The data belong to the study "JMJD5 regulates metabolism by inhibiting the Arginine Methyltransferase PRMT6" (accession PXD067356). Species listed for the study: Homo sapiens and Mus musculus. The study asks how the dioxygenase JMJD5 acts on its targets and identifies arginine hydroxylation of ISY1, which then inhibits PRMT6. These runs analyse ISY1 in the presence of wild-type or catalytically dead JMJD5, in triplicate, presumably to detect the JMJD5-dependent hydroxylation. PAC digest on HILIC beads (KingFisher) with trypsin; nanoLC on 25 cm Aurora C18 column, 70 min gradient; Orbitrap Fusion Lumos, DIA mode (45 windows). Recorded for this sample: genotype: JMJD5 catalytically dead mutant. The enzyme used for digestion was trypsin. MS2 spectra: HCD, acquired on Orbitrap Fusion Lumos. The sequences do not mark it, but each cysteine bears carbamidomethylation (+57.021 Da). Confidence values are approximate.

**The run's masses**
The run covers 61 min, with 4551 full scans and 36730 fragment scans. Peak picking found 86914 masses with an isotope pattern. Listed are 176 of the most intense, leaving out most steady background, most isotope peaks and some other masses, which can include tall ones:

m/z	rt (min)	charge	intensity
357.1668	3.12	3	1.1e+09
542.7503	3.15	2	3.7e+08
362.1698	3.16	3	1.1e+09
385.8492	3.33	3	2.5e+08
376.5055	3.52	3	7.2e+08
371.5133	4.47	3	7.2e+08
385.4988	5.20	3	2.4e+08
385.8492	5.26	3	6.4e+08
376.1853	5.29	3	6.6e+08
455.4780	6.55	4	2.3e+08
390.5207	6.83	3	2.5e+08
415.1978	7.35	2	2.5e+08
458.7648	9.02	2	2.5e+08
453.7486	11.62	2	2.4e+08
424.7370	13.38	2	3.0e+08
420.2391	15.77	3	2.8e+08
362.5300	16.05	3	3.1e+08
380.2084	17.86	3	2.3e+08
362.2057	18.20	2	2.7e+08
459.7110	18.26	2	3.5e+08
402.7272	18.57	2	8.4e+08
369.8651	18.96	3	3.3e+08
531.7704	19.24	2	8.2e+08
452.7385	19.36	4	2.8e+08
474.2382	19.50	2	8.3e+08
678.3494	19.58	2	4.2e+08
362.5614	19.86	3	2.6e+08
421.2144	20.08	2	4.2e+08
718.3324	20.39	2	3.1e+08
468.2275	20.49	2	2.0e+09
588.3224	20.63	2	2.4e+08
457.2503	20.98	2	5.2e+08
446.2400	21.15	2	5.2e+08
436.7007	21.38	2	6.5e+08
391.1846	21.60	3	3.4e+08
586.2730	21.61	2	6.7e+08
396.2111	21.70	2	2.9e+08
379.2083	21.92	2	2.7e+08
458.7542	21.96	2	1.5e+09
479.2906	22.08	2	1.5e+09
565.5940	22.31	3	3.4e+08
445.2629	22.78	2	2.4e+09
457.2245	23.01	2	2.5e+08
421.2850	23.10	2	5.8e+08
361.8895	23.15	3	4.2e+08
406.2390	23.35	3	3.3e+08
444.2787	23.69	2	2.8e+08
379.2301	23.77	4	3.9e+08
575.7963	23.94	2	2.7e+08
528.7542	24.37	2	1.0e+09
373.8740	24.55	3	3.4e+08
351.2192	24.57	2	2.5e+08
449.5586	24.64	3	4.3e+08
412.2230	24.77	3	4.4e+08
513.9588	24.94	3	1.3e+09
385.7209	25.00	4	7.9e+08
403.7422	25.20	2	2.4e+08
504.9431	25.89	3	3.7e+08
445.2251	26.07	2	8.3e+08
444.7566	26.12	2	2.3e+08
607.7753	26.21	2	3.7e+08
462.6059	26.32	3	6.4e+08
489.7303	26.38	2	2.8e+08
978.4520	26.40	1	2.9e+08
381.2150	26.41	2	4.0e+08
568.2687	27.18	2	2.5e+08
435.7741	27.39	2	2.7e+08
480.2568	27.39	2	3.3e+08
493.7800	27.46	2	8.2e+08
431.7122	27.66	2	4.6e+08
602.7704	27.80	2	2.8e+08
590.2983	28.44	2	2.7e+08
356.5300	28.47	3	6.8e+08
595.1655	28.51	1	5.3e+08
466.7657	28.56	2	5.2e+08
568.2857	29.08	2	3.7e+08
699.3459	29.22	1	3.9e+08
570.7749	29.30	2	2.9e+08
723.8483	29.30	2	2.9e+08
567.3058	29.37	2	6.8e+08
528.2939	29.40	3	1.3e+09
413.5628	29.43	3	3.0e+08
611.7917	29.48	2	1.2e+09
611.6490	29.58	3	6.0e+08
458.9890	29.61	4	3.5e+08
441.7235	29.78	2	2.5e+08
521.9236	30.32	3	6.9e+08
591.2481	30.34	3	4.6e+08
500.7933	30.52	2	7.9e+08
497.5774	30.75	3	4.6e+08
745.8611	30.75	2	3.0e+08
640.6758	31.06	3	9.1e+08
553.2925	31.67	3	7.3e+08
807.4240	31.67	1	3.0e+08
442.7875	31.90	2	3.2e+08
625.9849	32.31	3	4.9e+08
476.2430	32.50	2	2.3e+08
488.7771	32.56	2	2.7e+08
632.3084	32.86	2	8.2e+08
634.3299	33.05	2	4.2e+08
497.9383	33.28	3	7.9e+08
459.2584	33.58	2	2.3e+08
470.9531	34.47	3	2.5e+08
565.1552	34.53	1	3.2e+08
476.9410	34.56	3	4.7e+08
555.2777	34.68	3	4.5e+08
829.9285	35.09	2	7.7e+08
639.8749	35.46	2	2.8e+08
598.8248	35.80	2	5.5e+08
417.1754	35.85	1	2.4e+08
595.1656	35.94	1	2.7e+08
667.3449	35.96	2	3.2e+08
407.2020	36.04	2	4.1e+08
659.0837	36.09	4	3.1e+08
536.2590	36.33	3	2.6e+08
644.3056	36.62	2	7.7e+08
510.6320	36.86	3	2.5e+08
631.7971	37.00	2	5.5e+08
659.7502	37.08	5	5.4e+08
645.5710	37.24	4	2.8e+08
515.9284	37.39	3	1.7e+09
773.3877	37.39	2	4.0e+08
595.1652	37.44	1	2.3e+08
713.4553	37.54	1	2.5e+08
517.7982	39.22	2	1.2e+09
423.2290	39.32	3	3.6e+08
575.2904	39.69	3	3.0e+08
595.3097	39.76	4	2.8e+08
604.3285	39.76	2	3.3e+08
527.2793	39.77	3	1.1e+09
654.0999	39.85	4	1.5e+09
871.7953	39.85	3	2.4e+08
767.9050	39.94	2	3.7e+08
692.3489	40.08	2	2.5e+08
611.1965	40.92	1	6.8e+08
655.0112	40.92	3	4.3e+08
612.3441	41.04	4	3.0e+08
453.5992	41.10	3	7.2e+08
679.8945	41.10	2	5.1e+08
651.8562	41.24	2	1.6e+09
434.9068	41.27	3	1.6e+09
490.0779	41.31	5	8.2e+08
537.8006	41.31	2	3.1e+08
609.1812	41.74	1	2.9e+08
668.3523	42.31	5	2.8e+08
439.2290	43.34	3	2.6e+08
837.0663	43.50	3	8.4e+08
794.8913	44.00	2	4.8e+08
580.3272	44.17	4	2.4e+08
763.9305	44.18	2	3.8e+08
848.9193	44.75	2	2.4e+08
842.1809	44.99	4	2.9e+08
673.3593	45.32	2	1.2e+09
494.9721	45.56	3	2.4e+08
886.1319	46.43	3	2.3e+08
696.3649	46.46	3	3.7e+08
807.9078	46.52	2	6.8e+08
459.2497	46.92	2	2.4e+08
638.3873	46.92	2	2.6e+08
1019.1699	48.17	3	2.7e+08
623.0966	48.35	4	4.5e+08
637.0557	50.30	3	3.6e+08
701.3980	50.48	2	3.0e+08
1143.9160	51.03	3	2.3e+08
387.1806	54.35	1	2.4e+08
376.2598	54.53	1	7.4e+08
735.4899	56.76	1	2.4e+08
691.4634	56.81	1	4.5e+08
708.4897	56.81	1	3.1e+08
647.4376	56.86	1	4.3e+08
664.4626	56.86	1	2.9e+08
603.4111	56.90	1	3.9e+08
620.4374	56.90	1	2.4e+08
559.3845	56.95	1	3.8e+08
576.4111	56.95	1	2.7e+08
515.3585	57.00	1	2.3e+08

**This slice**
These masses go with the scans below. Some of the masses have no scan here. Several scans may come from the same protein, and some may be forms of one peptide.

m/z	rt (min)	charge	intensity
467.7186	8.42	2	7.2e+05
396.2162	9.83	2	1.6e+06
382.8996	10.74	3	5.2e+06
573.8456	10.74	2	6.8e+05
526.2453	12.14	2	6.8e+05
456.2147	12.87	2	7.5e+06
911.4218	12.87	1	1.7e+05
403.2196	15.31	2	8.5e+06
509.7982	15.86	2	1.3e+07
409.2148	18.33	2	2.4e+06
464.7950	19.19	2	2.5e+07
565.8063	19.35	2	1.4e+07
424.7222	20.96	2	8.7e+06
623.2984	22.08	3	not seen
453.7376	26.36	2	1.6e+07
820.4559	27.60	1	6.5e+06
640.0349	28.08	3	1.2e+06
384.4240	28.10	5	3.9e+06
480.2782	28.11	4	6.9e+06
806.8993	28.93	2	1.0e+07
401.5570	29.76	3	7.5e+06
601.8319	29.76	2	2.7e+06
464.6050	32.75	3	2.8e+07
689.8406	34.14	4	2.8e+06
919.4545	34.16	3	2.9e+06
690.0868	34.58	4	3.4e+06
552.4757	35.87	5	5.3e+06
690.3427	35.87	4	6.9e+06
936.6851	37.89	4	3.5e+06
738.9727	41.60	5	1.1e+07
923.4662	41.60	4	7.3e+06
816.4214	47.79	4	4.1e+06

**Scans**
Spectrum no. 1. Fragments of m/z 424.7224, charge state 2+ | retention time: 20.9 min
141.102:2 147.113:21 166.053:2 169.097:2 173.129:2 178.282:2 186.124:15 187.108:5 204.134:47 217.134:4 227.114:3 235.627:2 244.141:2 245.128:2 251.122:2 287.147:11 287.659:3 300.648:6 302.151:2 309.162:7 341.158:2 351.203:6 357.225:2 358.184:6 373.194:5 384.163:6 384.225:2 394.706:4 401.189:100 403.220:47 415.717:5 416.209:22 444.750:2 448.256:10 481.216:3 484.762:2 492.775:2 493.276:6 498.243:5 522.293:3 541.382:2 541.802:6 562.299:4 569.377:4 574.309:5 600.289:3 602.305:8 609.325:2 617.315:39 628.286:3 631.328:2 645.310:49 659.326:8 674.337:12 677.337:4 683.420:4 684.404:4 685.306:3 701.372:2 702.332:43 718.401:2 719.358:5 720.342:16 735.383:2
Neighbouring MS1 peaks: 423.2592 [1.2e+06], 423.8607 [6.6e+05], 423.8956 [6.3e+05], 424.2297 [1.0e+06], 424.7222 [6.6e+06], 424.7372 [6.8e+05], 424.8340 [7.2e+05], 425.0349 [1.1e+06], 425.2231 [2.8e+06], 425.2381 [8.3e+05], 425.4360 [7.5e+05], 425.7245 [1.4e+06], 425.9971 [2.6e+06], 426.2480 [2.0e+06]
Likeliest peptide: [Carbamyl]-SRNPFGK
Probability correct: 90%
Other candidates: none
Peak identities: y(1) at 147.113 | y(2)-H2O at 186.124 | y(2)-NH3 at 187.108 | y(2) at 204.134 | int. PF-CO at 217.134 | int. PF at 245.128 | b(2) at 287.147 | int. PFG at 302.151 | y(3) at 351.203 | a(3) at 373.194 | b(3)-NH3 at 384.163 | b(3) at 401.189 | precursor-H2O++ at 415.717 | precursor-NH3++ at 416.209 | y(4) at 448.256 | b(4)-NH3 at 481.216 | b(4) at 498.243 | y(5) at 562.299 | a(5) at 617.315 | b(5)-NH3 at 628.286 | b(5) at 645.310 | a(6) at 674.337 | b(6)-NH3 at 685.306 | y(6)-NH3 at 701.372 | b(6) at 702.332 | y(6) at 718.401

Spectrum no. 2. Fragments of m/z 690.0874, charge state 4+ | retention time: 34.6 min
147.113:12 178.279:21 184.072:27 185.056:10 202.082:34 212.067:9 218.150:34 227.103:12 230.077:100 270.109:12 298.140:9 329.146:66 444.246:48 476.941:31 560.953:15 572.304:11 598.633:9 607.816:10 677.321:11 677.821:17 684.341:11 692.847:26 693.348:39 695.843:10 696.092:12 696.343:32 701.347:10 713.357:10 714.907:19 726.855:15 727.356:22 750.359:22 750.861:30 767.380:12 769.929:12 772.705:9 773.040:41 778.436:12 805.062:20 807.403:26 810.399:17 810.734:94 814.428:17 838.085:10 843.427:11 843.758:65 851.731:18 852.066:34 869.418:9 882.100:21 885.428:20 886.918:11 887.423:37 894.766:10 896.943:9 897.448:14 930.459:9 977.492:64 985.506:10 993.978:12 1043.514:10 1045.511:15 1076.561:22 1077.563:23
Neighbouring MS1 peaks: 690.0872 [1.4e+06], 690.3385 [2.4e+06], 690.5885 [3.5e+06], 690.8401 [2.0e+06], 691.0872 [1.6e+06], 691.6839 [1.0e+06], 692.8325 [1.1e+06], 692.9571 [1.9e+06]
Likeliest peptide: NDVLSRSNVCIN[Deamidated]GNHVYLEQPEAK
Probability correct: 95%
Other candidates: none
Peak identities: y(1) at 147.113 | a(2) at 202.082 | b(2)-H2O at 212.067 | y(2) at 218.150 | b(2) at 230.077 | int. PEA at 298.140 | b(3) at 329.146 | y(4) at 444.246 | y(5) at 572.304 | y(12)++ at 692.847 | y(12)++ isotope at 693.348 | y(6) at 701.347 | y(13)++ at 750.359 | y(13)++ isotope at 750.861 | y(20)+++ at 772.705 | y(21)+++ at 810.399 | y(7) at 814.428 | y(22)+++ at 843.427 | b(8)-NH3 at 869.418 | y(15)++ at 886.918 | y(8) at 977.492 | b(9) at 985.506 | y(9) at 1076.561 | y(9) isotope at 1077.563

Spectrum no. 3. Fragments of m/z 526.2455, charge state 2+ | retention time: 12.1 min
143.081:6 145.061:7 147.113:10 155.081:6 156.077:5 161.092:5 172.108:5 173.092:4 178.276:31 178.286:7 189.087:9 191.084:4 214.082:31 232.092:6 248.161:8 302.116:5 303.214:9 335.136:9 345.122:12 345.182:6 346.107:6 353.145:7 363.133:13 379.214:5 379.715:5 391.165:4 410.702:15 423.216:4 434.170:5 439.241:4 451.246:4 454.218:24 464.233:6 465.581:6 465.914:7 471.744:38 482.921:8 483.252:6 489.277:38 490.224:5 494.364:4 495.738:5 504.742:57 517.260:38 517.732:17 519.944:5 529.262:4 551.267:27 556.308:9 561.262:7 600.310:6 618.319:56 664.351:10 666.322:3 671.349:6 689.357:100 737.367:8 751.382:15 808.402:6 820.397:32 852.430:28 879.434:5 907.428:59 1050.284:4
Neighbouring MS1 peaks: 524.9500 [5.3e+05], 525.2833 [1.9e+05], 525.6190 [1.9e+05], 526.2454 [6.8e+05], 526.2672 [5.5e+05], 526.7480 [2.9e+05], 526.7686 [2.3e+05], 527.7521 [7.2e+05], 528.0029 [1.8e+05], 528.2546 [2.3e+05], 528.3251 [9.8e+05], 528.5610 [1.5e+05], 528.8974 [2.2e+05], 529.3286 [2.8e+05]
Likeliest peptide: [Carbamyl]-TSMAEGERK
Probability correct: 90%
Other candidates: none
Peak identities: b(1) at 145.061 | y(1) at 147.113 | b(2)-H2O at 214.082 | b(2) at 232.092 | y(2) at 303.214 | a(3) at 335.136 | b(3)-H2O at 345.122 | y(6)++ at 345.182 | b(3) at 363.133 | y(7)++ at 410.702 | b(4) at 434.170 | y(8)++ at 454.218 | y(4) at 489.277 | precursor-NH3++ at 517.732 | y(5)-H2O at 600.310 | y(5) at 618.319 | y(6)-H2O at 671.349 | y(6) at 689.357 | y(7) at 820.397 | y(8) at 907.428

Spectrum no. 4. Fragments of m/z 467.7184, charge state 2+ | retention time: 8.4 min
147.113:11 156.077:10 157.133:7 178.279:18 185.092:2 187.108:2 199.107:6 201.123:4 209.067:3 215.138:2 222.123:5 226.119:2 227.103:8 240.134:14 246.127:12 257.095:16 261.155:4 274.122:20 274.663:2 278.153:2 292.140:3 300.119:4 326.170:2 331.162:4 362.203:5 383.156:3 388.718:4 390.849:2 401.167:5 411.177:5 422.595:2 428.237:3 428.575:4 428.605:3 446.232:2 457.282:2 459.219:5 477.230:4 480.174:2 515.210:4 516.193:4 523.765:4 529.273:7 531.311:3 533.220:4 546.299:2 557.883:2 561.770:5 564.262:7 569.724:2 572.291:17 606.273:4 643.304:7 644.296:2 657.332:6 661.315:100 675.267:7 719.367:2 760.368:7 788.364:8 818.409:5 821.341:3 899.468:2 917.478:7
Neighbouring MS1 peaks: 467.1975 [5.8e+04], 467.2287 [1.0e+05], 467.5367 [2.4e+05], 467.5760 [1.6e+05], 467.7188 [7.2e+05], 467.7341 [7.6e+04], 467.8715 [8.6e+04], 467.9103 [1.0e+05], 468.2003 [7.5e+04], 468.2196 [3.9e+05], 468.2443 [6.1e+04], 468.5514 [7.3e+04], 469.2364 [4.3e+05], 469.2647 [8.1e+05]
Likeliest peptide: LCPSDTNK
Probability correct: 99%
Other candidates: none
Peak identities: y(1) at 147.113 | int. PS at 185.092 | a(2) at 246.127 | y(2) at 261.155 | b(2) at 274.122 | int. PSD at 300.119 | y(6)++ at 331.162 | y(3) at 362.203 | int. PSDT at 401.167 | y(7)++ at 411.177 | y(4)-H2O at 459.219 | y(4) at 477.230 | int. PSDTN at 515.210 | y(5) at 564.262 | y(6)-H2O at 643.304 | y(6) at 661.315 | y(7) at 821.341

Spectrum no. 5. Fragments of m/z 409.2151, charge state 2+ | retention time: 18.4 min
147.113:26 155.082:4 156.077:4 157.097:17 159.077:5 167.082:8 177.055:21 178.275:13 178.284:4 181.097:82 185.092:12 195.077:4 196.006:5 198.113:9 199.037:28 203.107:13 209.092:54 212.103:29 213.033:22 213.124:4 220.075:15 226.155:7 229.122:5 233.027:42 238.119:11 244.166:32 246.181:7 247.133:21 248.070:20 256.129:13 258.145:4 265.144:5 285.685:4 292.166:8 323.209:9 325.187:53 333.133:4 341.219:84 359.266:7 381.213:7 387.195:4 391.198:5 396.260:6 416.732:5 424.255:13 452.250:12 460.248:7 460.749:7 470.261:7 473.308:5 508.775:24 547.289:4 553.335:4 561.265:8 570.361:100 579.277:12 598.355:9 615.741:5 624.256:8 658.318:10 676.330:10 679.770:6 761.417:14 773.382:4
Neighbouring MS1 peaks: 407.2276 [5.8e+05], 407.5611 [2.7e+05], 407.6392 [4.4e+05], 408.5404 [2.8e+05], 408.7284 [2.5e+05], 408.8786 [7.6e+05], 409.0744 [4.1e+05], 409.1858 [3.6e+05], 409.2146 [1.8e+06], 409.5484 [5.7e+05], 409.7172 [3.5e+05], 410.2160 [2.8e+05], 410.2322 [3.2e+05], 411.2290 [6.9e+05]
Likeliest peptide: SCPNIVK
Probability correct: 95%
Other candidates: none
Peak identities: y(1) at 147.113 | a(2) at 220.075 | y(2) at 246.181 | b(2) at 248.070 | y(5)++ at 285.685 | y(3) at 359.266 | y(4) at 473.308 | y(5)-NH3 at 553.335 | y(5) at 570.361

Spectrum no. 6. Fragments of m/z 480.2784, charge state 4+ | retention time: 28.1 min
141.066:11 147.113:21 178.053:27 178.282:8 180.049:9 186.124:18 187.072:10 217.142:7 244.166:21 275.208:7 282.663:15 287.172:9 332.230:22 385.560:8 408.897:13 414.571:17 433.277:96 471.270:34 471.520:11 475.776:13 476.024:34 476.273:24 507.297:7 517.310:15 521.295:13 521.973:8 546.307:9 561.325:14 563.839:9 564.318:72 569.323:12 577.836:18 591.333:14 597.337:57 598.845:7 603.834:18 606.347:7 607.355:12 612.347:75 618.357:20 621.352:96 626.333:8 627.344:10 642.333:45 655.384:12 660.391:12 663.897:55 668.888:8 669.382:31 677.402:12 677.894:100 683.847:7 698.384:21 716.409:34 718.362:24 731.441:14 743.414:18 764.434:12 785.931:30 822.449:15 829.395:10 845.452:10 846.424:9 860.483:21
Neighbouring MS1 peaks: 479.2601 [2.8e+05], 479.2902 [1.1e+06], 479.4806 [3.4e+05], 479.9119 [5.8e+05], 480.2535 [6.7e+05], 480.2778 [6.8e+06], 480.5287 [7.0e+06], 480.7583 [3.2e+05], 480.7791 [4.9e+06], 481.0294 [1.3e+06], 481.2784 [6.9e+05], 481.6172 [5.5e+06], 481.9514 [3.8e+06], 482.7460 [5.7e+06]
Likeliest peptide: KPESRRSSLLSLMTGKK
Probability correct: 99%
Other candidates: none
Peak identities: y(1) at 147.113 | int. GK at 186.124 | y(4)++ at 217.142 | y(2) at 275.208 | y(5)++ at 282.663 | int. TGK at 287.172 | y(3) at 332.230 | b(10)+++ at 385.560 | b(11)+++ at 414.571 | y(4) at 433.277 | precursor-H2O++++ at 475.776 | precursor-NH3++++ at 476.024 | precursor-NH3++++ isotope at 476.273 | b(9)++ at 521.295 | y(14)+++ at 521.973 | y(5)-H2O at 546.307 | y(5) at 564.318 | b(10)-NH3++ at 569.323 | b(10)++ at 577.836 | b(16)+++ at 591.333 | y(16)+++ at 597.337 | b(11)-H2O++ at 612.347 | b(11)++ at 621.352 | b(12)-H2O++ at 668.888 | b(12)-NH3++ at 669.382 | y(6) at 677.402 | b(12)++ at 677.894 | b(13)++ at 743.414 | y(7) at 764.434 | b(15)++ at 822.449
Probable co-eluting peptide: ADDYIEITGAGGKK, 3+, precursor 479.91. Ions: b(2) at 187.072 | y(6) at 517.310 | y(7) at 618.357 | y(8) at 731.441 | y(9) at 860.483

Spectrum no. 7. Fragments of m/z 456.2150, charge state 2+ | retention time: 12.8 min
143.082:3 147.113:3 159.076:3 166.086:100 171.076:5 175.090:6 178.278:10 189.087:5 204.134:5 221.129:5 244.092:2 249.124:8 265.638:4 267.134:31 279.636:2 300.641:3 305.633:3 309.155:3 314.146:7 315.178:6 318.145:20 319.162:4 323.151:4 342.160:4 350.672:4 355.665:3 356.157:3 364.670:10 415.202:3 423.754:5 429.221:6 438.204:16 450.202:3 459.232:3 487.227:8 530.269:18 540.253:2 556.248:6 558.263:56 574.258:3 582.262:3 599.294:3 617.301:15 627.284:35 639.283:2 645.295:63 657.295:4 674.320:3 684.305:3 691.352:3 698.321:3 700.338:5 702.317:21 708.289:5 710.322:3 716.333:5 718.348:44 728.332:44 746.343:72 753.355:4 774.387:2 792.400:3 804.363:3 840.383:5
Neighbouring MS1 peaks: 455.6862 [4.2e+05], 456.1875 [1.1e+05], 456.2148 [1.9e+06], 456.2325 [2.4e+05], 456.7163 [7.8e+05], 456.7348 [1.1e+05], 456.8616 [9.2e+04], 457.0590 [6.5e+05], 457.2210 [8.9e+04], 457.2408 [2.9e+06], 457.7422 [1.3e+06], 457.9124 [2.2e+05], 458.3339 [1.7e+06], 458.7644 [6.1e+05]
Likeliest peptide: ASRNESTF
Probability correct: 99%
Other candidates: none
Peak identities: b(2) at 159.076 | y(1) at 166.086 | int. ST-H2O at 171.076 | int. ST at 189.087 | int. NE at 244.092 | y(2)-H2O at 249.124 | y(2) at 267.134 | b(5)++ at 279.636 | b(6)-H2O++ at 314.146 | b(3) at 315.178 | b(6)++ at 323.151 | b(7)-H2O++ at 364.670 | b(4) at 429.221 | int. SRNE at 487.227 | a(5) at 530.269 | b(5)-H2O at 540.253 | b(5) at 558.263 | a(6) at 617.301 | b(6)-H2O at 627.284 | b(6) at 645.295 | a(7) at 718.348 | b(7)-H2O at 728.332 | b(7) at 746.343 | y(6) at 753.355 | y(7) at 840.383

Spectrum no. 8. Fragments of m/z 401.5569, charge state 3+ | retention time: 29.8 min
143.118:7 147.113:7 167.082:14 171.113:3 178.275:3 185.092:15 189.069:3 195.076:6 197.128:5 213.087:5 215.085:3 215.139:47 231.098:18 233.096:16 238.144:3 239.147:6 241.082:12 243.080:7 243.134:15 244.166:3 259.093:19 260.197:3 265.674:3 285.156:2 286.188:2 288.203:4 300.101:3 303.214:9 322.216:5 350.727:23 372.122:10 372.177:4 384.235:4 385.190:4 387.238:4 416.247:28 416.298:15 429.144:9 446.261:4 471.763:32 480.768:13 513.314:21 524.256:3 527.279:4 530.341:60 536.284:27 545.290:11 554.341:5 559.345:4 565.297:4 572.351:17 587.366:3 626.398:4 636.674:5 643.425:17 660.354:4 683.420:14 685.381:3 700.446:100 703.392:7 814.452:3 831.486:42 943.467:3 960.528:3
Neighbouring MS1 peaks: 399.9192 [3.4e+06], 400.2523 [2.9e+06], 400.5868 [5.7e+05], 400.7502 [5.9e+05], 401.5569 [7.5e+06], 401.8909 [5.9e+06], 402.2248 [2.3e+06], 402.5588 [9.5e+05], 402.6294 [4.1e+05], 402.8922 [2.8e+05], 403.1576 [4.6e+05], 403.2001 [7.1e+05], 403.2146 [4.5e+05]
Likeliest peptide: LEEMGLNLRK
Probability correct: 99%
Other candidates: none
Peak identities: int. GL-CO at 143.118 | y(1) at 147.113 | int. GL at 171.113 | int. MG at 189.069 | a(2) at 215.139 | int. EE-CO at 231.098 | int. EE-H2O at 241.082 | b(2) at 243.134 | int. EE at 259.093 | y(4)++ at 265.674 | int. GLN at 285.156 | y(2)-NH3 at 286.188 | y(2) at 303.214 | y(5)++ at 322.216 | y(6)++ at 350.727 | b(3) at 372.177 | int. NLR at 384.235 | y(7)++ at 416.247 | y(3) at 416.298 | y(8)-H2O++ at 471.763 | y(8)++ at 480.768 | y(4)-NH3 at 513.314 | y(4) at 530.341 | y(9)-H2O++ at 536.284 | y(9)++ at 545.290 | y(5)-NH3 at 626.398 | y(5) at 643.425 | y(6)-NH3 at 683.420 | y(6) at 700.446 | y(7) at 831.486 | y(8) at 960.528

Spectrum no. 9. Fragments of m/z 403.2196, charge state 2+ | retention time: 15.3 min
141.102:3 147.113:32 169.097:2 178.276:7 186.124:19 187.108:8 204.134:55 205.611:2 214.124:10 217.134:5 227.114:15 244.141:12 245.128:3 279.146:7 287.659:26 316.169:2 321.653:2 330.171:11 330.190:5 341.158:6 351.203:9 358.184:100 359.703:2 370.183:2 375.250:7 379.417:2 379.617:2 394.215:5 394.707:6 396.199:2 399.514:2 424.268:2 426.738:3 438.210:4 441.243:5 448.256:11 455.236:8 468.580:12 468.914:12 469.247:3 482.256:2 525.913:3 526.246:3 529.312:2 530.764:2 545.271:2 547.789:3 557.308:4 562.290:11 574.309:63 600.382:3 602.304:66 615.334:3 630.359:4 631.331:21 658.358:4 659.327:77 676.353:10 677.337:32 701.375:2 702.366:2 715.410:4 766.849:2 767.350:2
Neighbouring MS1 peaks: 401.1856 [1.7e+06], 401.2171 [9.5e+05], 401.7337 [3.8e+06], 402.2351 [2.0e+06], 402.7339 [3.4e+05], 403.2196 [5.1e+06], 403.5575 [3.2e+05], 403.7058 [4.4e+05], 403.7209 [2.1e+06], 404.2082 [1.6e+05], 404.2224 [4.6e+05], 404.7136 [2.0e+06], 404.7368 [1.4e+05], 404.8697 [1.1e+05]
Relative to scan 1, this peptide measures about 43.01 Da lighter. Shared peaks include scan 1's y(1), y(2), y(3) and y(4). Moved by the same mass: that scan's b(2) to 244.141, b(3) to 358.184, b(4) to 455.236, b(5) to 602.304, b(6) to 659.327.
Likeliest peptide: SRNPFGK
Probability correct: 99%
Other candidates: none
Peak identities: y(1) at 147.113 | y(2)-H2O at 186.124 | y(2)-NH3 at 187.108 | y(2) at 204.134 | int. PF-CO at 217.134 | b(2)-NH3 at 227.114 | b(2) at 244.141 | int. PF at 245.128 | b(6)-NH3++ at 321.653 | b(6)++ at 330.171 | a(3) at 330.190 | b(3)-NH3 at 341.158 | y(3) at 351.203 | b(3) at 358.184 | y(6)++ at 359.703 | precursor-H2O++ at 394.215 | precursor-NH3++ at 394.707 | b(4)-NH3 at 438.210 | y(4) at 448.256 | b(4) at 455.236 | y(5)-NH3 at 545.271 | a(5) at 574.309 | b(5) at 602.304 | a(6) at 631.331 | b(6) at 659.327 | y(6)-NH3 at 701.375

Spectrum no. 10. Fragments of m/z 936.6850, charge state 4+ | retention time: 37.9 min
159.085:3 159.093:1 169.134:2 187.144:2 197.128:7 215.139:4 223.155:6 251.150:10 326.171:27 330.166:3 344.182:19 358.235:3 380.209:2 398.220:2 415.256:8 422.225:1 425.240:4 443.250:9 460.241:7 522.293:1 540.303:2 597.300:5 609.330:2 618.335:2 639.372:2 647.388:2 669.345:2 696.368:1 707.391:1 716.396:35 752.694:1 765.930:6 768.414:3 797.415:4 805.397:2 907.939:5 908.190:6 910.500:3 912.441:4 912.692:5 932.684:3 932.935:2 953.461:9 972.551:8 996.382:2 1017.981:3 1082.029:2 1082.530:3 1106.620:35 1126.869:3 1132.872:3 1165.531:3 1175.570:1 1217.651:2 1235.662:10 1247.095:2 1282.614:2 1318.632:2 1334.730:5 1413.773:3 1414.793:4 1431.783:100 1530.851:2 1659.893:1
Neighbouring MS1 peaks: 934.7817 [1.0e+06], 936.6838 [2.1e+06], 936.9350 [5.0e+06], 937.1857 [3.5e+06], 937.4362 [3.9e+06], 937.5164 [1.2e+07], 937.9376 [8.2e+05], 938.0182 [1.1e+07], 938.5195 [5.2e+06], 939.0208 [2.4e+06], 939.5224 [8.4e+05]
Likeliest peptide: HLFS[Phospho]STENLAAGSWKEPAEGGGLSSDRQLSESSTK
Probability correct: 45%
Other candidates: HLFSS[Phospho]TENLAAGSWKEPAEGGGLSSDRQLSESSTK (confidence 35%); HLFSST[Phospho]ENLAAGSWKEPAEGGGLSSDRQLSESSTK (confidence 5%)
Peak identities, assuming the first: y(3)-H2O++ at 159.093 | a(2) at 223.155 | b(2) at 251.150 | b(3)-H2O at 380.209 | b(3) at 398.220 | y(4) at 422.225 | y(19)++ at 953.461 | b(8) at 996.382 | y(20)++ at 1017.981 | y(21)++ at 1082.029 | b(10)-H3PO4 at 1082.530 | y(24)++ at 1247.095 | y(25)++ at 1282.614

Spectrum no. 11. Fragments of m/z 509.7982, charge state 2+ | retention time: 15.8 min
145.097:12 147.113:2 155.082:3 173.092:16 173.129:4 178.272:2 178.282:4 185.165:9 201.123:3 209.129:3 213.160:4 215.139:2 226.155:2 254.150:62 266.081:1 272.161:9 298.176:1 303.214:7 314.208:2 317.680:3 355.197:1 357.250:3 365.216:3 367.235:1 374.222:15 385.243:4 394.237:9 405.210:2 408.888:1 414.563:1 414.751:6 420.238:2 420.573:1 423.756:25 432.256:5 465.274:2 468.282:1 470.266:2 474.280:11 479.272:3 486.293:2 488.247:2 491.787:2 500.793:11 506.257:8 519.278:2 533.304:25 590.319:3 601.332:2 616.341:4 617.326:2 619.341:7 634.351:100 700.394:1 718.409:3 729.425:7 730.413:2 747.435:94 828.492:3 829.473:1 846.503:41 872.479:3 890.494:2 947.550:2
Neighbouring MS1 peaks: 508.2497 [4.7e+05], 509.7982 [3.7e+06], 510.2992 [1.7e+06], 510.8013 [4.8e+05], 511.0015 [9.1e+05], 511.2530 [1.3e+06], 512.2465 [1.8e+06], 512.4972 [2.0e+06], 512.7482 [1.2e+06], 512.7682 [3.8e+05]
Likeliest peptide: ATVLTTERK
Probability correct: 99%
Other candidates: none
Peak identities: a(2) at 145.097 | y(1) at 147.113 | b(2)-H2O at 155.082 | b(2) at 173.092 | int. TV-CO at 173.129 | int. VL-CO at 185.165 | int. TV at 201.123 | int. VL at 213.160 | int. LT at 215.139 | b(3)-H2O at 254.150 | b(3) at 272.161 | y(2) at 303.214 | int. TVL at 314.208 | y(5)++ at 317.680 | a(4) at 357.250 | y(6)-H2O++ at 365.216 | b(4)-H2O at 367.235 | y(6)++ at 374.222 | b(4) at 385.243 | y(7)-H2O++ at 414.751 | y(7)++ at 423.756 | y(3) at 432.256 | y(8)-H2O++ at 465.274 | b(5)-H2O at 468.282 | y(8)++ at 474.280 | b(5) at 486.293 | int. TTER at 488.247 | precursor-H2O++ at 500.793 | y(4) at 533.304 | y(5)-H2O at 616.341 | y(5)-NH3 at 617.326 | y(5) at 634.351 | y(6)-H2O at 729.425 | y(6)-NH3 at 730.413 | y(6) at 747.435 | y(7)-H2O at 828.492 | y(7)-NH3 at 829.473 | y(7) at 846.503 | b(8) at 872.479 | y(8) at 947.550

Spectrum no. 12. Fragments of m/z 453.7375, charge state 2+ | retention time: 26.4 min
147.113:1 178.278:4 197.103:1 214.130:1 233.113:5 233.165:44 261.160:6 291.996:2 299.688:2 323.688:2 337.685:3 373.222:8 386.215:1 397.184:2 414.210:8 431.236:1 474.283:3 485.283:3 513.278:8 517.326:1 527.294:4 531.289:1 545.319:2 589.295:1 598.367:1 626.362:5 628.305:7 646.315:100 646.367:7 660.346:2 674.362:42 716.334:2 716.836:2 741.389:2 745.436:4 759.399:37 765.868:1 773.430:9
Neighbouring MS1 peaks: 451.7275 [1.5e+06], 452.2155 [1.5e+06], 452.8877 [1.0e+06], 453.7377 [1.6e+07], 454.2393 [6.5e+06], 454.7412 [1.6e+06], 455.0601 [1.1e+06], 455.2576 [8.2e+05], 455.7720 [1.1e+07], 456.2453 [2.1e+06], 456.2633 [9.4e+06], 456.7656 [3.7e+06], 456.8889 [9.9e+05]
Likeliest peptide: FLGRAEVD
Probability correct: 99%
Other candidates: none
Peak identities: int. GR at 214.130 | y(2) at 233.113 | a(2) at 233.165 | b(2) at 261.160 | b(6)++ at 337.685 | int. GRAE at 414.210 | b(4) at 474.283 | a(5) at 517.326 | b(5) at 545.319 | y(5) at 589.295 | y(6)-H2O at 628.305 | y(6) at 646.315 | a(6) at 646.367 | b(6) at 674.362 | y(7)-H2O at 741.389 | a(7) at 745.436 | y(7) at 759.399 | b(7) at 773.430

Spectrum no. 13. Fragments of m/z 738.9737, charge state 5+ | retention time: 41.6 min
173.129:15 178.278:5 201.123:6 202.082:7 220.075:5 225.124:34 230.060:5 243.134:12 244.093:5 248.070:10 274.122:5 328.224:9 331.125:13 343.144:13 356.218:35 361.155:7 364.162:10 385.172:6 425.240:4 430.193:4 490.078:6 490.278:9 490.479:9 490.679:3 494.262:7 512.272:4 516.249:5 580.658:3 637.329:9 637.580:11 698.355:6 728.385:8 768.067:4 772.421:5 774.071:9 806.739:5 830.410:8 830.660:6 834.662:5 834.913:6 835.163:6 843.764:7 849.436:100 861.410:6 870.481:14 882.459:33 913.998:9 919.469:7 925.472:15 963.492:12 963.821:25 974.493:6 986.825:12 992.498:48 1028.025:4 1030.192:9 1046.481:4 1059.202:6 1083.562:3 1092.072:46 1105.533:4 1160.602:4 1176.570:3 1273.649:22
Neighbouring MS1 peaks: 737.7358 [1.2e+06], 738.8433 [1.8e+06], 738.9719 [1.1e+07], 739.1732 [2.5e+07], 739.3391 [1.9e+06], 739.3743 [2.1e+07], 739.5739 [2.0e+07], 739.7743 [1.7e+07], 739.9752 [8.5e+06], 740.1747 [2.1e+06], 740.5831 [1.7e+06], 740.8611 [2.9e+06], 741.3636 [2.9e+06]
Likeliest peptide: [Acetyl]-SLICSISNEVPEHPCVSPVSNHVYERRLIEK
Probability correct: 90%
Other candidates: none
Peak identities: int. SI-CO at 173.129 | int. SI at 201.123 | int. SN at 202.082 | int. CS-CO at 220.075 | b(2)-H2O at 225.124 | int. CS-H2O at 230.060 | b(2) at 243.134 | int. NE at 244.093 | int. CS at 248.070 | int. IC at 274.122 | a(3) at 328.224 | int. SNE at 331.125 | int. ICS-H2O at 343.144 | b(3) at 356.218 | int. ICS at 361.155 | int. PEH at 364.162 | int. SNEV at 430.193 | b(4) at 516.249 | y(14)+++ at 580.658 | b(6)-H2O at 698.355 | y(18)+++ at 728.385 | y(12)++ at 772.421 | y(19)+++ at 774.071 | y(21)+++ at 849.436 | y(14)++ at 870.481 | y(22)+++ at 882.459 | y(15)++ at 913.998 | y(23)+++ at 925.472 | y(24)+++ at 963.492 | y(24)+++ isotope at 963.821 | y(25)+++ at 992.498 | y(26)+++ at 1030.192 | b(9) at 1046.481 | y(27)+++ at 1059.202 | y(18)-NH3++ at 1083.562 | y(18)++ at 1092.072 | y(19)++ at 1160.602 | y(21)++ at 1273.649

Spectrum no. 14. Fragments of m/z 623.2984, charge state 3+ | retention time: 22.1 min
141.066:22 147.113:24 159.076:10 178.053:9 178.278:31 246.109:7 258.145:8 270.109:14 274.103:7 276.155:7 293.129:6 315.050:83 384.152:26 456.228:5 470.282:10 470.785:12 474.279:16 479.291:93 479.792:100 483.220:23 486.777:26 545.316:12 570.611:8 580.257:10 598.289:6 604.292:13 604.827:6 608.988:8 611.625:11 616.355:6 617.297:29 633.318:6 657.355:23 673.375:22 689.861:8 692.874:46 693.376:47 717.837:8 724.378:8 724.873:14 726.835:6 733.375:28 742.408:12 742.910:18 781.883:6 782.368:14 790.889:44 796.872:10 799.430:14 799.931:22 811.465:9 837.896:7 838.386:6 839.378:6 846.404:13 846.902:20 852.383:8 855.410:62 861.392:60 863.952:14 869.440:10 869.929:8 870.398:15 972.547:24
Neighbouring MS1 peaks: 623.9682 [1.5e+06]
Likeliest peptide: GTEDSLMGRTRETGTEK
Probability correct: 99%
Other candidates: none
Peak identities: b(2)-H2O at 141.066 | y(1) at 147.113 | b(2) at 159.076 | y(2)-H2O at 258.145 | b(3)-H2O at 270.109 | y(2) at 276.155 | y(15)+++ at 570.611 | y(16)+++ at 604.292 | precursor-H2O+++ at 617.297 | y(11)++ at 633.318 | y(12)++ at 689.861 | b(13)++ at 717.837 | y(13)++ at 733.375 | y(14)-H2O++ at 781.883 | y(14)++ at 790.889 | b(15)++ at 796.872 | y(15)-H2O++ at 846.404 | y(15)-NH3++ at 846.902 | b(16)-H2O++ at 852.383 | y(15)++ at 855.410 | b(16)++ at 861.392

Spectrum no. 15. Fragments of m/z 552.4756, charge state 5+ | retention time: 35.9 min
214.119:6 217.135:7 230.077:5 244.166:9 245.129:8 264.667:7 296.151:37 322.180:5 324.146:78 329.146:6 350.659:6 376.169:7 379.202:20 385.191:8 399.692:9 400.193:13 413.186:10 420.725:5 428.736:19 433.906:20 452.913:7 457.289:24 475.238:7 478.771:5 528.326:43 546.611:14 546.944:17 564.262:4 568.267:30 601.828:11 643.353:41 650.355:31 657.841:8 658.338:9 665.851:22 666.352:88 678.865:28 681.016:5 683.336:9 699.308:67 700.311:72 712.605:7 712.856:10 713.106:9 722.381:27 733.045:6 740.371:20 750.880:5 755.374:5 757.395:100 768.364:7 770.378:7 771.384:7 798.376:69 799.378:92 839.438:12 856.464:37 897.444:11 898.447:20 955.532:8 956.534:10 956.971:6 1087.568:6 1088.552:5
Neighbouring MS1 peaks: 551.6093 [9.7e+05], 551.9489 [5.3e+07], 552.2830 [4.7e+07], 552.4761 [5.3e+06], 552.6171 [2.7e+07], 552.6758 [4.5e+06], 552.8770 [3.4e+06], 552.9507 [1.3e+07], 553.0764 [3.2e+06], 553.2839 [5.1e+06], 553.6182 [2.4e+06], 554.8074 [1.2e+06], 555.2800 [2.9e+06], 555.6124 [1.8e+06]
Likeliest peptide: EGMLMGVKPGEDASGPAEDLVRRSEK
Probability correct: 90%
Other candidates: none
Peak identities: b(4)-H2O at 413.186 | y(11)+++ at 433.906 | y(12)+++ at 452.913 | y(10)++ at 601.828 | y(11)++ at 650.355 | y(12)++ at 678.865 | y(19)+++ at 681.016 | b(7)-H2O at 700.311 | y(13)++ at 722.381 | y(21)+++ at 733.045 | y(18)++ at 956.971
Probable co-eluting peptide: HWPFMVVNDAGRPK, 3+, precursor 551.95. Ions: y(2) at 244.166 | b(2) at 324.146 | y(4) at 457.289 | y(5) at 528.326 | b(4) at 568.267 | y(6) at 643.353 | b(5) at 699.308 | y(7) at 757.395 | b(6) at 798.376 | y(8) at 856.464 | b(7) at 897.444 | y(9) at 955.532

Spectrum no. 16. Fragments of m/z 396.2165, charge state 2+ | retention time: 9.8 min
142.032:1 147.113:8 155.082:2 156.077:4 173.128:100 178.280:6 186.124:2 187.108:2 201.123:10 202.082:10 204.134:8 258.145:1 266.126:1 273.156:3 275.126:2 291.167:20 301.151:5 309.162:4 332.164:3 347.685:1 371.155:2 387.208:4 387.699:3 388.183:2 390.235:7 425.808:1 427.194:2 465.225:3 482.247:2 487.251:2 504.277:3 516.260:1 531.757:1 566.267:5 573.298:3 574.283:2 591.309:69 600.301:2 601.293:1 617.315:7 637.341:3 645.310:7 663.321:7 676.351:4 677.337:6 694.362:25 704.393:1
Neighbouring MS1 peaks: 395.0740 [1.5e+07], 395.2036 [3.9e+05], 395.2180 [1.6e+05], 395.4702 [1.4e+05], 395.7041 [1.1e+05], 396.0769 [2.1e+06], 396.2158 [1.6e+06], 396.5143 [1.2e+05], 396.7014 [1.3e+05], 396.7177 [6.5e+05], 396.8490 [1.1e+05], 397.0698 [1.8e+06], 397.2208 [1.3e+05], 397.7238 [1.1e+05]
Likeliest peptide: SISNVSGK
Probability correct: 99%
Other candidates: none
Peak identities: y(1) at 147.113 | a(2) at 173.128 | y(2)-H2O at 186.124 | y(2)-NH3 at 187.108 | b(2) at 201.123 | int. SN at 202.082 | y(2) at 204.134 | y(3)-H2O at 273.156 | y(3) at 291.167 | int. SNV at 301.151 | precursor-H2O++ at 387.208 | precursor-NH3++ at 387.699 | int. SNVS at 388.183 | y(4) at 390.235 | y(5)-NH3 at 487.251 | y(5) at 504.277 | y(6)-H2O at 573.298 | y(6)-NH3 at 574.283 | y(6) at 591.309 | y(7) at 704.393

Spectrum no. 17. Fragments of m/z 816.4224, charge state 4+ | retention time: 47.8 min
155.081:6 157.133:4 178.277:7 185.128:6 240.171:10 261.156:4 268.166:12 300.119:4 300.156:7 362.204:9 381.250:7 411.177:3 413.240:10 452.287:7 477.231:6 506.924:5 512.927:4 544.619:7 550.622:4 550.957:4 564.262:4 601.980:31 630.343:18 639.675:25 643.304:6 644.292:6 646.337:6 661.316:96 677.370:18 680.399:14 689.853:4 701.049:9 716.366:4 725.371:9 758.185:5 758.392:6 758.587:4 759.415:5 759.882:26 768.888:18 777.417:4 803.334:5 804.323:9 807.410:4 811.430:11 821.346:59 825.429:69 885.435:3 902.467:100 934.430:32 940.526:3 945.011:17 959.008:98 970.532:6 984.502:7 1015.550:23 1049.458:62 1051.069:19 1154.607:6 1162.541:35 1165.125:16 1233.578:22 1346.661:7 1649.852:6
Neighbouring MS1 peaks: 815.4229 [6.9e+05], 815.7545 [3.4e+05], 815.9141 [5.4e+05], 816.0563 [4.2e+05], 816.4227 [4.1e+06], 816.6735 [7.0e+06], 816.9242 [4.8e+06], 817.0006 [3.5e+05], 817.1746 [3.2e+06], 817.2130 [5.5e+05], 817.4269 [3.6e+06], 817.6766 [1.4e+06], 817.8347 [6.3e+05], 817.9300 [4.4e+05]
Likeliest peptide: no reliable match

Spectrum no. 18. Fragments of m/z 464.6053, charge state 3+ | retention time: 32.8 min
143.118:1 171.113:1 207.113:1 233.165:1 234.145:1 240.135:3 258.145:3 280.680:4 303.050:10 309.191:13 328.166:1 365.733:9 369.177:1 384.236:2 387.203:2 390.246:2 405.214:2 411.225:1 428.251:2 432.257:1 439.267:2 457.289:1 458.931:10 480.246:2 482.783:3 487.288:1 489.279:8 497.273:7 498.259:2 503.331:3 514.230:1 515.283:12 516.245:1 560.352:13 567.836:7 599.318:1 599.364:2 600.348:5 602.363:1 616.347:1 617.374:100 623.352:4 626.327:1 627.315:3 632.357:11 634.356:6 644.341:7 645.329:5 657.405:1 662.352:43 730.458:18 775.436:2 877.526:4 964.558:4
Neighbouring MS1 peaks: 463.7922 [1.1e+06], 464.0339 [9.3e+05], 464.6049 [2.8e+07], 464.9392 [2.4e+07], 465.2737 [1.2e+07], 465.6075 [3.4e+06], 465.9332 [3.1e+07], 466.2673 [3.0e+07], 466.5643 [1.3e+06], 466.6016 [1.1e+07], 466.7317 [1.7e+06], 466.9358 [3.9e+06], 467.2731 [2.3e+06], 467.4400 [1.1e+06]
Likeliest peptide: KEGLSFLGGLRSK
Probability correct: 99%
Other candidates: none
Peak identities: int. GL-CO at 143.118 | int. GL at 171.113 | y(2) at 234.145 | b(2)-H2O at 240.135 | b(2) at 258.145 | y(5)++ at 280.680 | y(6)++ at 309.191 | y(7)++ at 365.733 | int. GGLR at 384.236 | y(3) at 390.246 | int. GLSF at 405.214 | b(4)-NH3 at 411.225 | b(4) at 428.251 | y(8)++ at 439.267 | precursor-NH3+++ at 458.931 | y(9)++ at 482.783 | a(5) at 487.288 | b(5)-H2O at 497.273 | b(5)-NH3 at 498.259 | y(4) at 503.331 | b(5) at 515.283 | y(5) at 560.352 | y(11)++ at 567.836 | y(6)-H2O at 599.364 | y(6)-NH3 at 600.348 | y(6) at 617.374 | b(12)++ at 623.352 | y(12)++ at 632.357 | a(6) at 634.356 | b(6)-H2O at 644.341 | b(6)-NH3 at 645.329 | b(6) at 662.352 | y(7) at 730.458 | b(7) at 775.436 | y(8) at 877.526 | y(9) at 964.558

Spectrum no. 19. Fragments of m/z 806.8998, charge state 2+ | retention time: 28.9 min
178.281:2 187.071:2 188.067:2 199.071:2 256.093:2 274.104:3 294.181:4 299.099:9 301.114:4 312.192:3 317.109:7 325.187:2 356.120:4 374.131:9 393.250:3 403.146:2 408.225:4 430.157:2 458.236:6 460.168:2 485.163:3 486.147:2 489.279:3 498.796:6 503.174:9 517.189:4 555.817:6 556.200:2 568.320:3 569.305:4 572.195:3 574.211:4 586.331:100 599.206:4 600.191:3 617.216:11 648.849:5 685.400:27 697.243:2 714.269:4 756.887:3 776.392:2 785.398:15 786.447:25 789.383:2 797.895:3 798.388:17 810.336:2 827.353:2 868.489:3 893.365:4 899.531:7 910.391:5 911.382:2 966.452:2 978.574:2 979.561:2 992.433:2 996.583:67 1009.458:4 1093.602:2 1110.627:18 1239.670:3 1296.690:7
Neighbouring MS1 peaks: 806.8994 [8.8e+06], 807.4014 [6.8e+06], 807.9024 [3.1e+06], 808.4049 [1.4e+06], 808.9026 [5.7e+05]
Likeliest peptide: [Carbamyl]-GSEGENPLTVPGREK
Probability correct: 40%
Other candidates: none of these (confidence 60%)
Peak identities: int. EG at 187.071 | b(2) at 188.067 | int. SEG-H2O at 256.093 | int. SEG at 274.104 | int. PLT-H2O at 294.181 | b(3)-H2O at 299.099 | int. GEN at 301.114 | int. PLT at 312.192 | b(3) at 317.109 | int. NPL at 325.187 | b(4)-H2O at 356.120 | b(4) at 374.131 | int. SEGE at 403.146 | int. EGEN at 430.157 | b(5)-H2O at 485.163 | y(4) at 489.279 | y(9)++ at 498.796 | b(5) at 503.174 | y(10)++ at 555.817 | y(5)-H2O at 568.320 | y(5)-NH3 at 569.305 | y(5) at 586.331 | b(6)-H2O at 599.206 | b(6)-NH3 at 600.191 | b(6) at 617.216 | y(12)++ at 648.849 | y(6) at 685.400 | b(7)-NH3 at 697.243 | b(7) at 714.269 | y(14)++ at 756.887 | y(7) at 786.447 | precursor-H2O++ at 797.895 | precursor-NH3++ at 798.388 | b(8) at 827.353 | y(8) at 899.531 | b(9)-H2O at 910.391 | b(9)-NH3 at 911.382 | y(9)-H2O at 978.574 | y(9)-NH3 at 979.561 | y(9) at 996.583 | b(10)-H2O at 1009.458 | y(10)-NH3 at 1093.602 | y(10) at 1110.627 | y(11) at 1239.670 | y(12) at 1296.690

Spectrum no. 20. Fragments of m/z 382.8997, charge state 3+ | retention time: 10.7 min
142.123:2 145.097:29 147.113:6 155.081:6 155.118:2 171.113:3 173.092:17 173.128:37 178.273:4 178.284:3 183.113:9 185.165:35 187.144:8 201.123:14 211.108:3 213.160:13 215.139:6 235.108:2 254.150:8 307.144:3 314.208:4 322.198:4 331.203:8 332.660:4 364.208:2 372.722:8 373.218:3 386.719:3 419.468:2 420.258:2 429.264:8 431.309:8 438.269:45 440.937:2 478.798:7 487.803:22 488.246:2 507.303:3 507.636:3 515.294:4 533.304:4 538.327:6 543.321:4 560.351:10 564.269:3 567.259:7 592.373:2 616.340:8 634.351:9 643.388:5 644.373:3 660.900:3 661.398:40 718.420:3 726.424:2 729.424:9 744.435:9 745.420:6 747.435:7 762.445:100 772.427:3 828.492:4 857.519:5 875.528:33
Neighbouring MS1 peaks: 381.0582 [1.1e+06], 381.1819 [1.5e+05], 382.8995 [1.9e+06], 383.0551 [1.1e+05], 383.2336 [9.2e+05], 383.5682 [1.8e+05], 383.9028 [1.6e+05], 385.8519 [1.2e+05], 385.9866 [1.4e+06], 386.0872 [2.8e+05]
Relative to scan 11, this peptide measures about 128.10 Da heavier. Recurring here: that scan's b(2) and y(1). Shifted by that mass: that scan's y(2) to 431.309 (y(3) here), y(3) to 560.351 (y(4) here), y(4) to 661.398 (y(5) here), y(5) to 762.445 (y(6) here), y(6) to 875.528 (y(7) here).
Likeliest peptide: ATVLTTERKK
Probability correct: 99%
Other candidates: none
Peak identities: a(2) at 145.097 | y(1) at 147.113 | b(2)-H2O at 155.081 | b(2) at 173.092 | int. TV-CO at 173.128 | int. TV-H2O at 183.113 | int. VL-CO at 185.165 | int. LT-CO at 187.144 | int. TV at 201.123 | int. VL at 213.160 | int. LT at 215.139 | b(3)-H2O at 254.150 | int. TVL at 314.208 | y(5)-H2O++ at 322.198 | y(5)++ at 331.203 | y(6)-H2O++ at 372.722 | y(7)-H2O++ at 429.264 | y(3) at 431.309 | y(7)++ at 438.269 | y(8)-H2O++ at 478.798 | y(8)++ at 487.803 | int. TTER at 488.246 | int. TERK at 515.294 | y(9)++ at 538.327 | y(4)-NH3 at 543.321 | y(4) at 560.351 | y(5)-H2O at 643.388 | y(5)-NH3 at 644.373 | y(5) at 661.398 | y(6)-H2O at 744.435 | y(6)-NH3 at 745.420 | y(6) at 762.445 | y(7)-H2O at 857.519 | y(7) at 875.528

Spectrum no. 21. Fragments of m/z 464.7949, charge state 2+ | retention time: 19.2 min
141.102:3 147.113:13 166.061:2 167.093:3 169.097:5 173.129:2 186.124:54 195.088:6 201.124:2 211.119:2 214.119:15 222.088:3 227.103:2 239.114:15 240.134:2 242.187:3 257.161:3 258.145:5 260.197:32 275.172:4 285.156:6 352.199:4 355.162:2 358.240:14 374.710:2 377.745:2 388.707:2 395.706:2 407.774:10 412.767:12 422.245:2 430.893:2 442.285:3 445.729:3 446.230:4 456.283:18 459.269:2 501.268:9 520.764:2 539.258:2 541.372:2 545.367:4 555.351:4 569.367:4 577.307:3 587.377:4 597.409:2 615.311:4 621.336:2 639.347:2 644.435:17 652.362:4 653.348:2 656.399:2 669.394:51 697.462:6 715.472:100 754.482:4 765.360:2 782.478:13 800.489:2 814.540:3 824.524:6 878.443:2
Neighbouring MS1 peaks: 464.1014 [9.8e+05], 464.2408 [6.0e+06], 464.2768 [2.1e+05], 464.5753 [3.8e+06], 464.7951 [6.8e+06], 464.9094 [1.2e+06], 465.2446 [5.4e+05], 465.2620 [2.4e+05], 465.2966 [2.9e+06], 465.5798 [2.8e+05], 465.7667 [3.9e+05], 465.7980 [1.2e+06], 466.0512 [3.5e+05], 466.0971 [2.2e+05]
Likeliest peptide: NVLVKDLK
Probability correct: 70%
Other candidates: none of these (confidence 30%)
Peak identities: y(1) at 147.113 | a(2) at 186.124 | b(2) at 214.119 | y(2)-H2O at 242.187 | y(2) at 260.197 | y(6)++ at 358.240 | y(7)++ at 407.774 | precursor-NH3++ at 456.283 | b(6)-NH3 at 652.362 | b(6) at 669.394 | y(6)-H2O at 697.462 | y(6) at 715.472 | a(7) at 754.482 | b(7) at 782.478 | y(7) at 814.540
Probable co-eluting peptide: THLSLSHNPEQK, 3+, precursor 464.24. Ions: b(2) at 239.114 | y(2) at 275.172 | b(3) at 352.199 | y(4) at 501.268 | y(5) at 615.311 | b(6) at 639.347

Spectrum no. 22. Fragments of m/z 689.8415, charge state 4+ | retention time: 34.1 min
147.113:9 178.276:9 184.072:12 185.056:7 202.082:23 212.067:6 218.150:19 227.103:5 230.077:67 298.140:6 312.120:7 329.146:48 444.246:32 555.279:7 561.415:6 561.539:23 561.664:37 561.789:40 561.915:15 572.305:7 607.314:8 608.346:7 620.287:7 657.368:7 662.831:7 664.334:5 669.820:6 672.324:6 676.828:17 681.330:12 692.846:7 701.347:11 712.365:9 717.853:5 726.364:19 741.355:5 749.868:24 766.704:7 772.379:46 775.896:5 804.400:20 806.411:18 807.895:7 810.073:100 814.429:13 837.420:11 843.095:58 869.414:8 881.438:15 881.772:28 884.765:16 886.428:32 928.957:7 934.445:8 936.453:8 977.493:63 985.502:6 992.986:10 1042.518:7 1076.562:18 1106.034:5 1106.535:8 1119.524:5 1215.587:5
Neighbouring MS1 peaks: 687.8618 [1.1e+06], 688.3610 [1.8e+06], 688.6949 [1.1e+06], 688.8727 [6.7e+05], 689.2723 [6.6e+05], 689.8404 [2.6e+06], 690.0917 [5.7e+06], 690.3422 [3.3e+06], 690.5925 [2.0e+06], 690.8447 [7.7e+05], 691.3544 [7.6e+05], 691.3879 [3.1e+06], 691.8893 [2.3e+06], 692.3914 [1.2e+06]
Against scan 2, this peptide measures about 0.98 Da lighter. Shared peaks include that scan's y(2), y(4), y(5), y(6), y(7), y(8), y(9) and y(12)++. Shifted by that mass, divided by the ion's charge: scan 2's y(13)++ to 749.868, y(21)+++ to 810.073, y(22)+++ to 843.095.
Likeliest peptide: NDVLSRSNVCINGNHVYLEQPEAK
Probability correct: 99%
Other candidates: none
Peak identities: y(1) at 147.113 | a(2) at 202.082 | b(2)-H2O at 212.067 | y(2) at 218.150 | int. PE at 227.103 | b(2) at 230.077 | int. PEA at 298.140 | b(3)-NH3 at 312.120 | b(3) at 329.146 | y(4) at 444.246 | y(5)-NH3 at 555.279 | y(5) at 572.305 | y(10)++ at 607.314 | y(11)++ at 664.334 | y(12)++ at 692.846 | y(6) at 701.347 | y(13)-NH3++ at 741.355 | y(13)++ at 749.868 | y(14)++ at 806.411 | y(21)+++ at 810.073 | y(7) at 814.429 | y(22)+++ at 843.095 | b(8)-NH3 at 869.414 | y(23)+++ at 881.438 | y(23)+++ isotope at 881.772 | y(8) at 977.493 | b(9) at 985.502 | y(17)++ at 992.986 | y(9) at 1076.562 | y(19)-NH3++ at 1106.034 | y(19)-NH3++ isotope at 1106.535

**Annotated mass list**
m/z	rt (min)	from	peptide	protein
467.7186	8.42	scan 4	LCPSDTNK	PRPF19
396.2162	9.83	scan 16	SISNVSGK	TAF2
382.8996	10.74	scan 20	ATVLTTERKK	PRPF19
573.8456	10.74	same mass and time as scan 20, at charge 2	ATVLTTERKK	PRPF19
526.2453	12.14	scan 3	[Carbamyl]-TSMAEGERK	POLR1D
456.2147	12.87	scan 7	ASRNESTF	POLR1D
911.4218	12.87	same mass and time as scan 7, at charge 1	ASRNESTF	POLR1D
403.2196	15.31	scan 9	SRNPFGK	RAB11FIP1
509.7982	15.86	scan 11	ATVLTTERK	PRPF19
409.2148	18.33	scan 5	SCPNIVK	TAF2
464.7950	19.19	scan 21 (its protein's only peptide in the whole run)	NVLVKDLK (uncertain)	TRAFD1, if the peptide is right (rests on one peptide)
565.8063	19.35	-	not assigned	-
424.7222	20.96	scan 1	[Carbamyl]-SRNPFGK	RAB11FIP1
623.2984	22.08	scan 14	GTEDSLMGRTRETGTEK	RAB11FIP1
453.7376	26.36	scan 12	FLGRAEVD	RAB11FIP1
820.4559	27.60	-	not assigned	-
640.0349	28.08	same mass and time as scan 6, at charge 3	KPESRRSSLLSLMTGKK	RAB11FIP1
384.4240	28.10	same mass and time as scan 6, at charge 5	KPESRRSSLLSLMTGKK	RAB11FIP1
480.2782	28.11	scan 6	KPESRRSSLLSLMTGKK	RAB11FIP1
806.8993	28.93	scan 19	[Carbamyl]-GSEGENPLTVPGREK (only a guess)	RAB11FIP1, if the peptide is right
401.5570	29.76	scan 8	LEEMGLNLRK	RAB11FIP1
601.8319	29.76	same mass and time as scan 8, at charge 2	LEEMGLNLRK	RAB11FIP1
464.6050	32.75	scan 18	KEGLSFLGGLRSK	RAB11FIP1
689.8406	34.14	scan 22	NDVLSRSNVCINGNHVYLEQPEAK	RAB11FIP1
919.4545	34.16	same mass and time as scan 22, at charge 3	NDVLSRSNVCINGNHVYLEQPEAK	RAB11FIP1
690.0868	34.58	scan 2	NDVLSRSNVCIN[Deamidated]GNHVYLEQPEAK	RAB11FIP1
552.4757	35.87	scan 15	EGMLMGVKPGEDASGPAEDLVRRSEK	RAB11FIP1
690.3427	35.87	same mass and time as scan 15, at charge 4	EGMLMGVKPGEDASGPAEDLVRRSEK	RAB11FIP1
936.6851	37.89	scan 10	HLFS[Phospho]STENLAAGSWKEPAEGGGLSSDRQLSESSTK (site uncertain)	RAB11FIP1
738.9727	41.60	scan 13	[Acetyl]-SLICSISNEVPEHPCVSPVSNHVYERRLIEK	PRPF19
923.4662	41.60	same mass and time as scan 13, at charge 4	[Acetyl]-SLICSISNEVPEHPCVSPVSNHVYERRLIEK	PRPF19
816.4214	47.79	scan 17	not assigned	-

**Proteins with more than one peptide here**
- Scans 1, 2, 6, 8, 9, 10, 12, 14, 15, 18 and 22: 9 peptides of Rab11 family-interacting protein 1 (RAB11FIP1, Q6WKZ4). These scans cover residues 103-110, 166-172, 296-332, 353-387, 428-444, 464-489, 666-682 and 791-800 of its 1283 residues. Scan 19 may belong here too.
- Scans 3 and 7: 2 peptides of DNA-directed RNA polymerases I and III subunit RPAC2 (POLR1D, P0DPB6). These scans cover residues 16-24 and 126-133 of its 133 residues.
- Scans 4, 11, 13 and 20: 4 peptides of Pre-mRNA-processing factor 19 (PRPF19, Q9UMS4). These scans cover residues 2-32, 180-189 and 229-236 of its 504 residues.
- Scans 5 and 16: 2 peptides of Transcription initiation factor TFIID subunit 2 (TAF2, Q6P1X5). These scans cover residues 506-513 and 731-737 of its 1199 residues.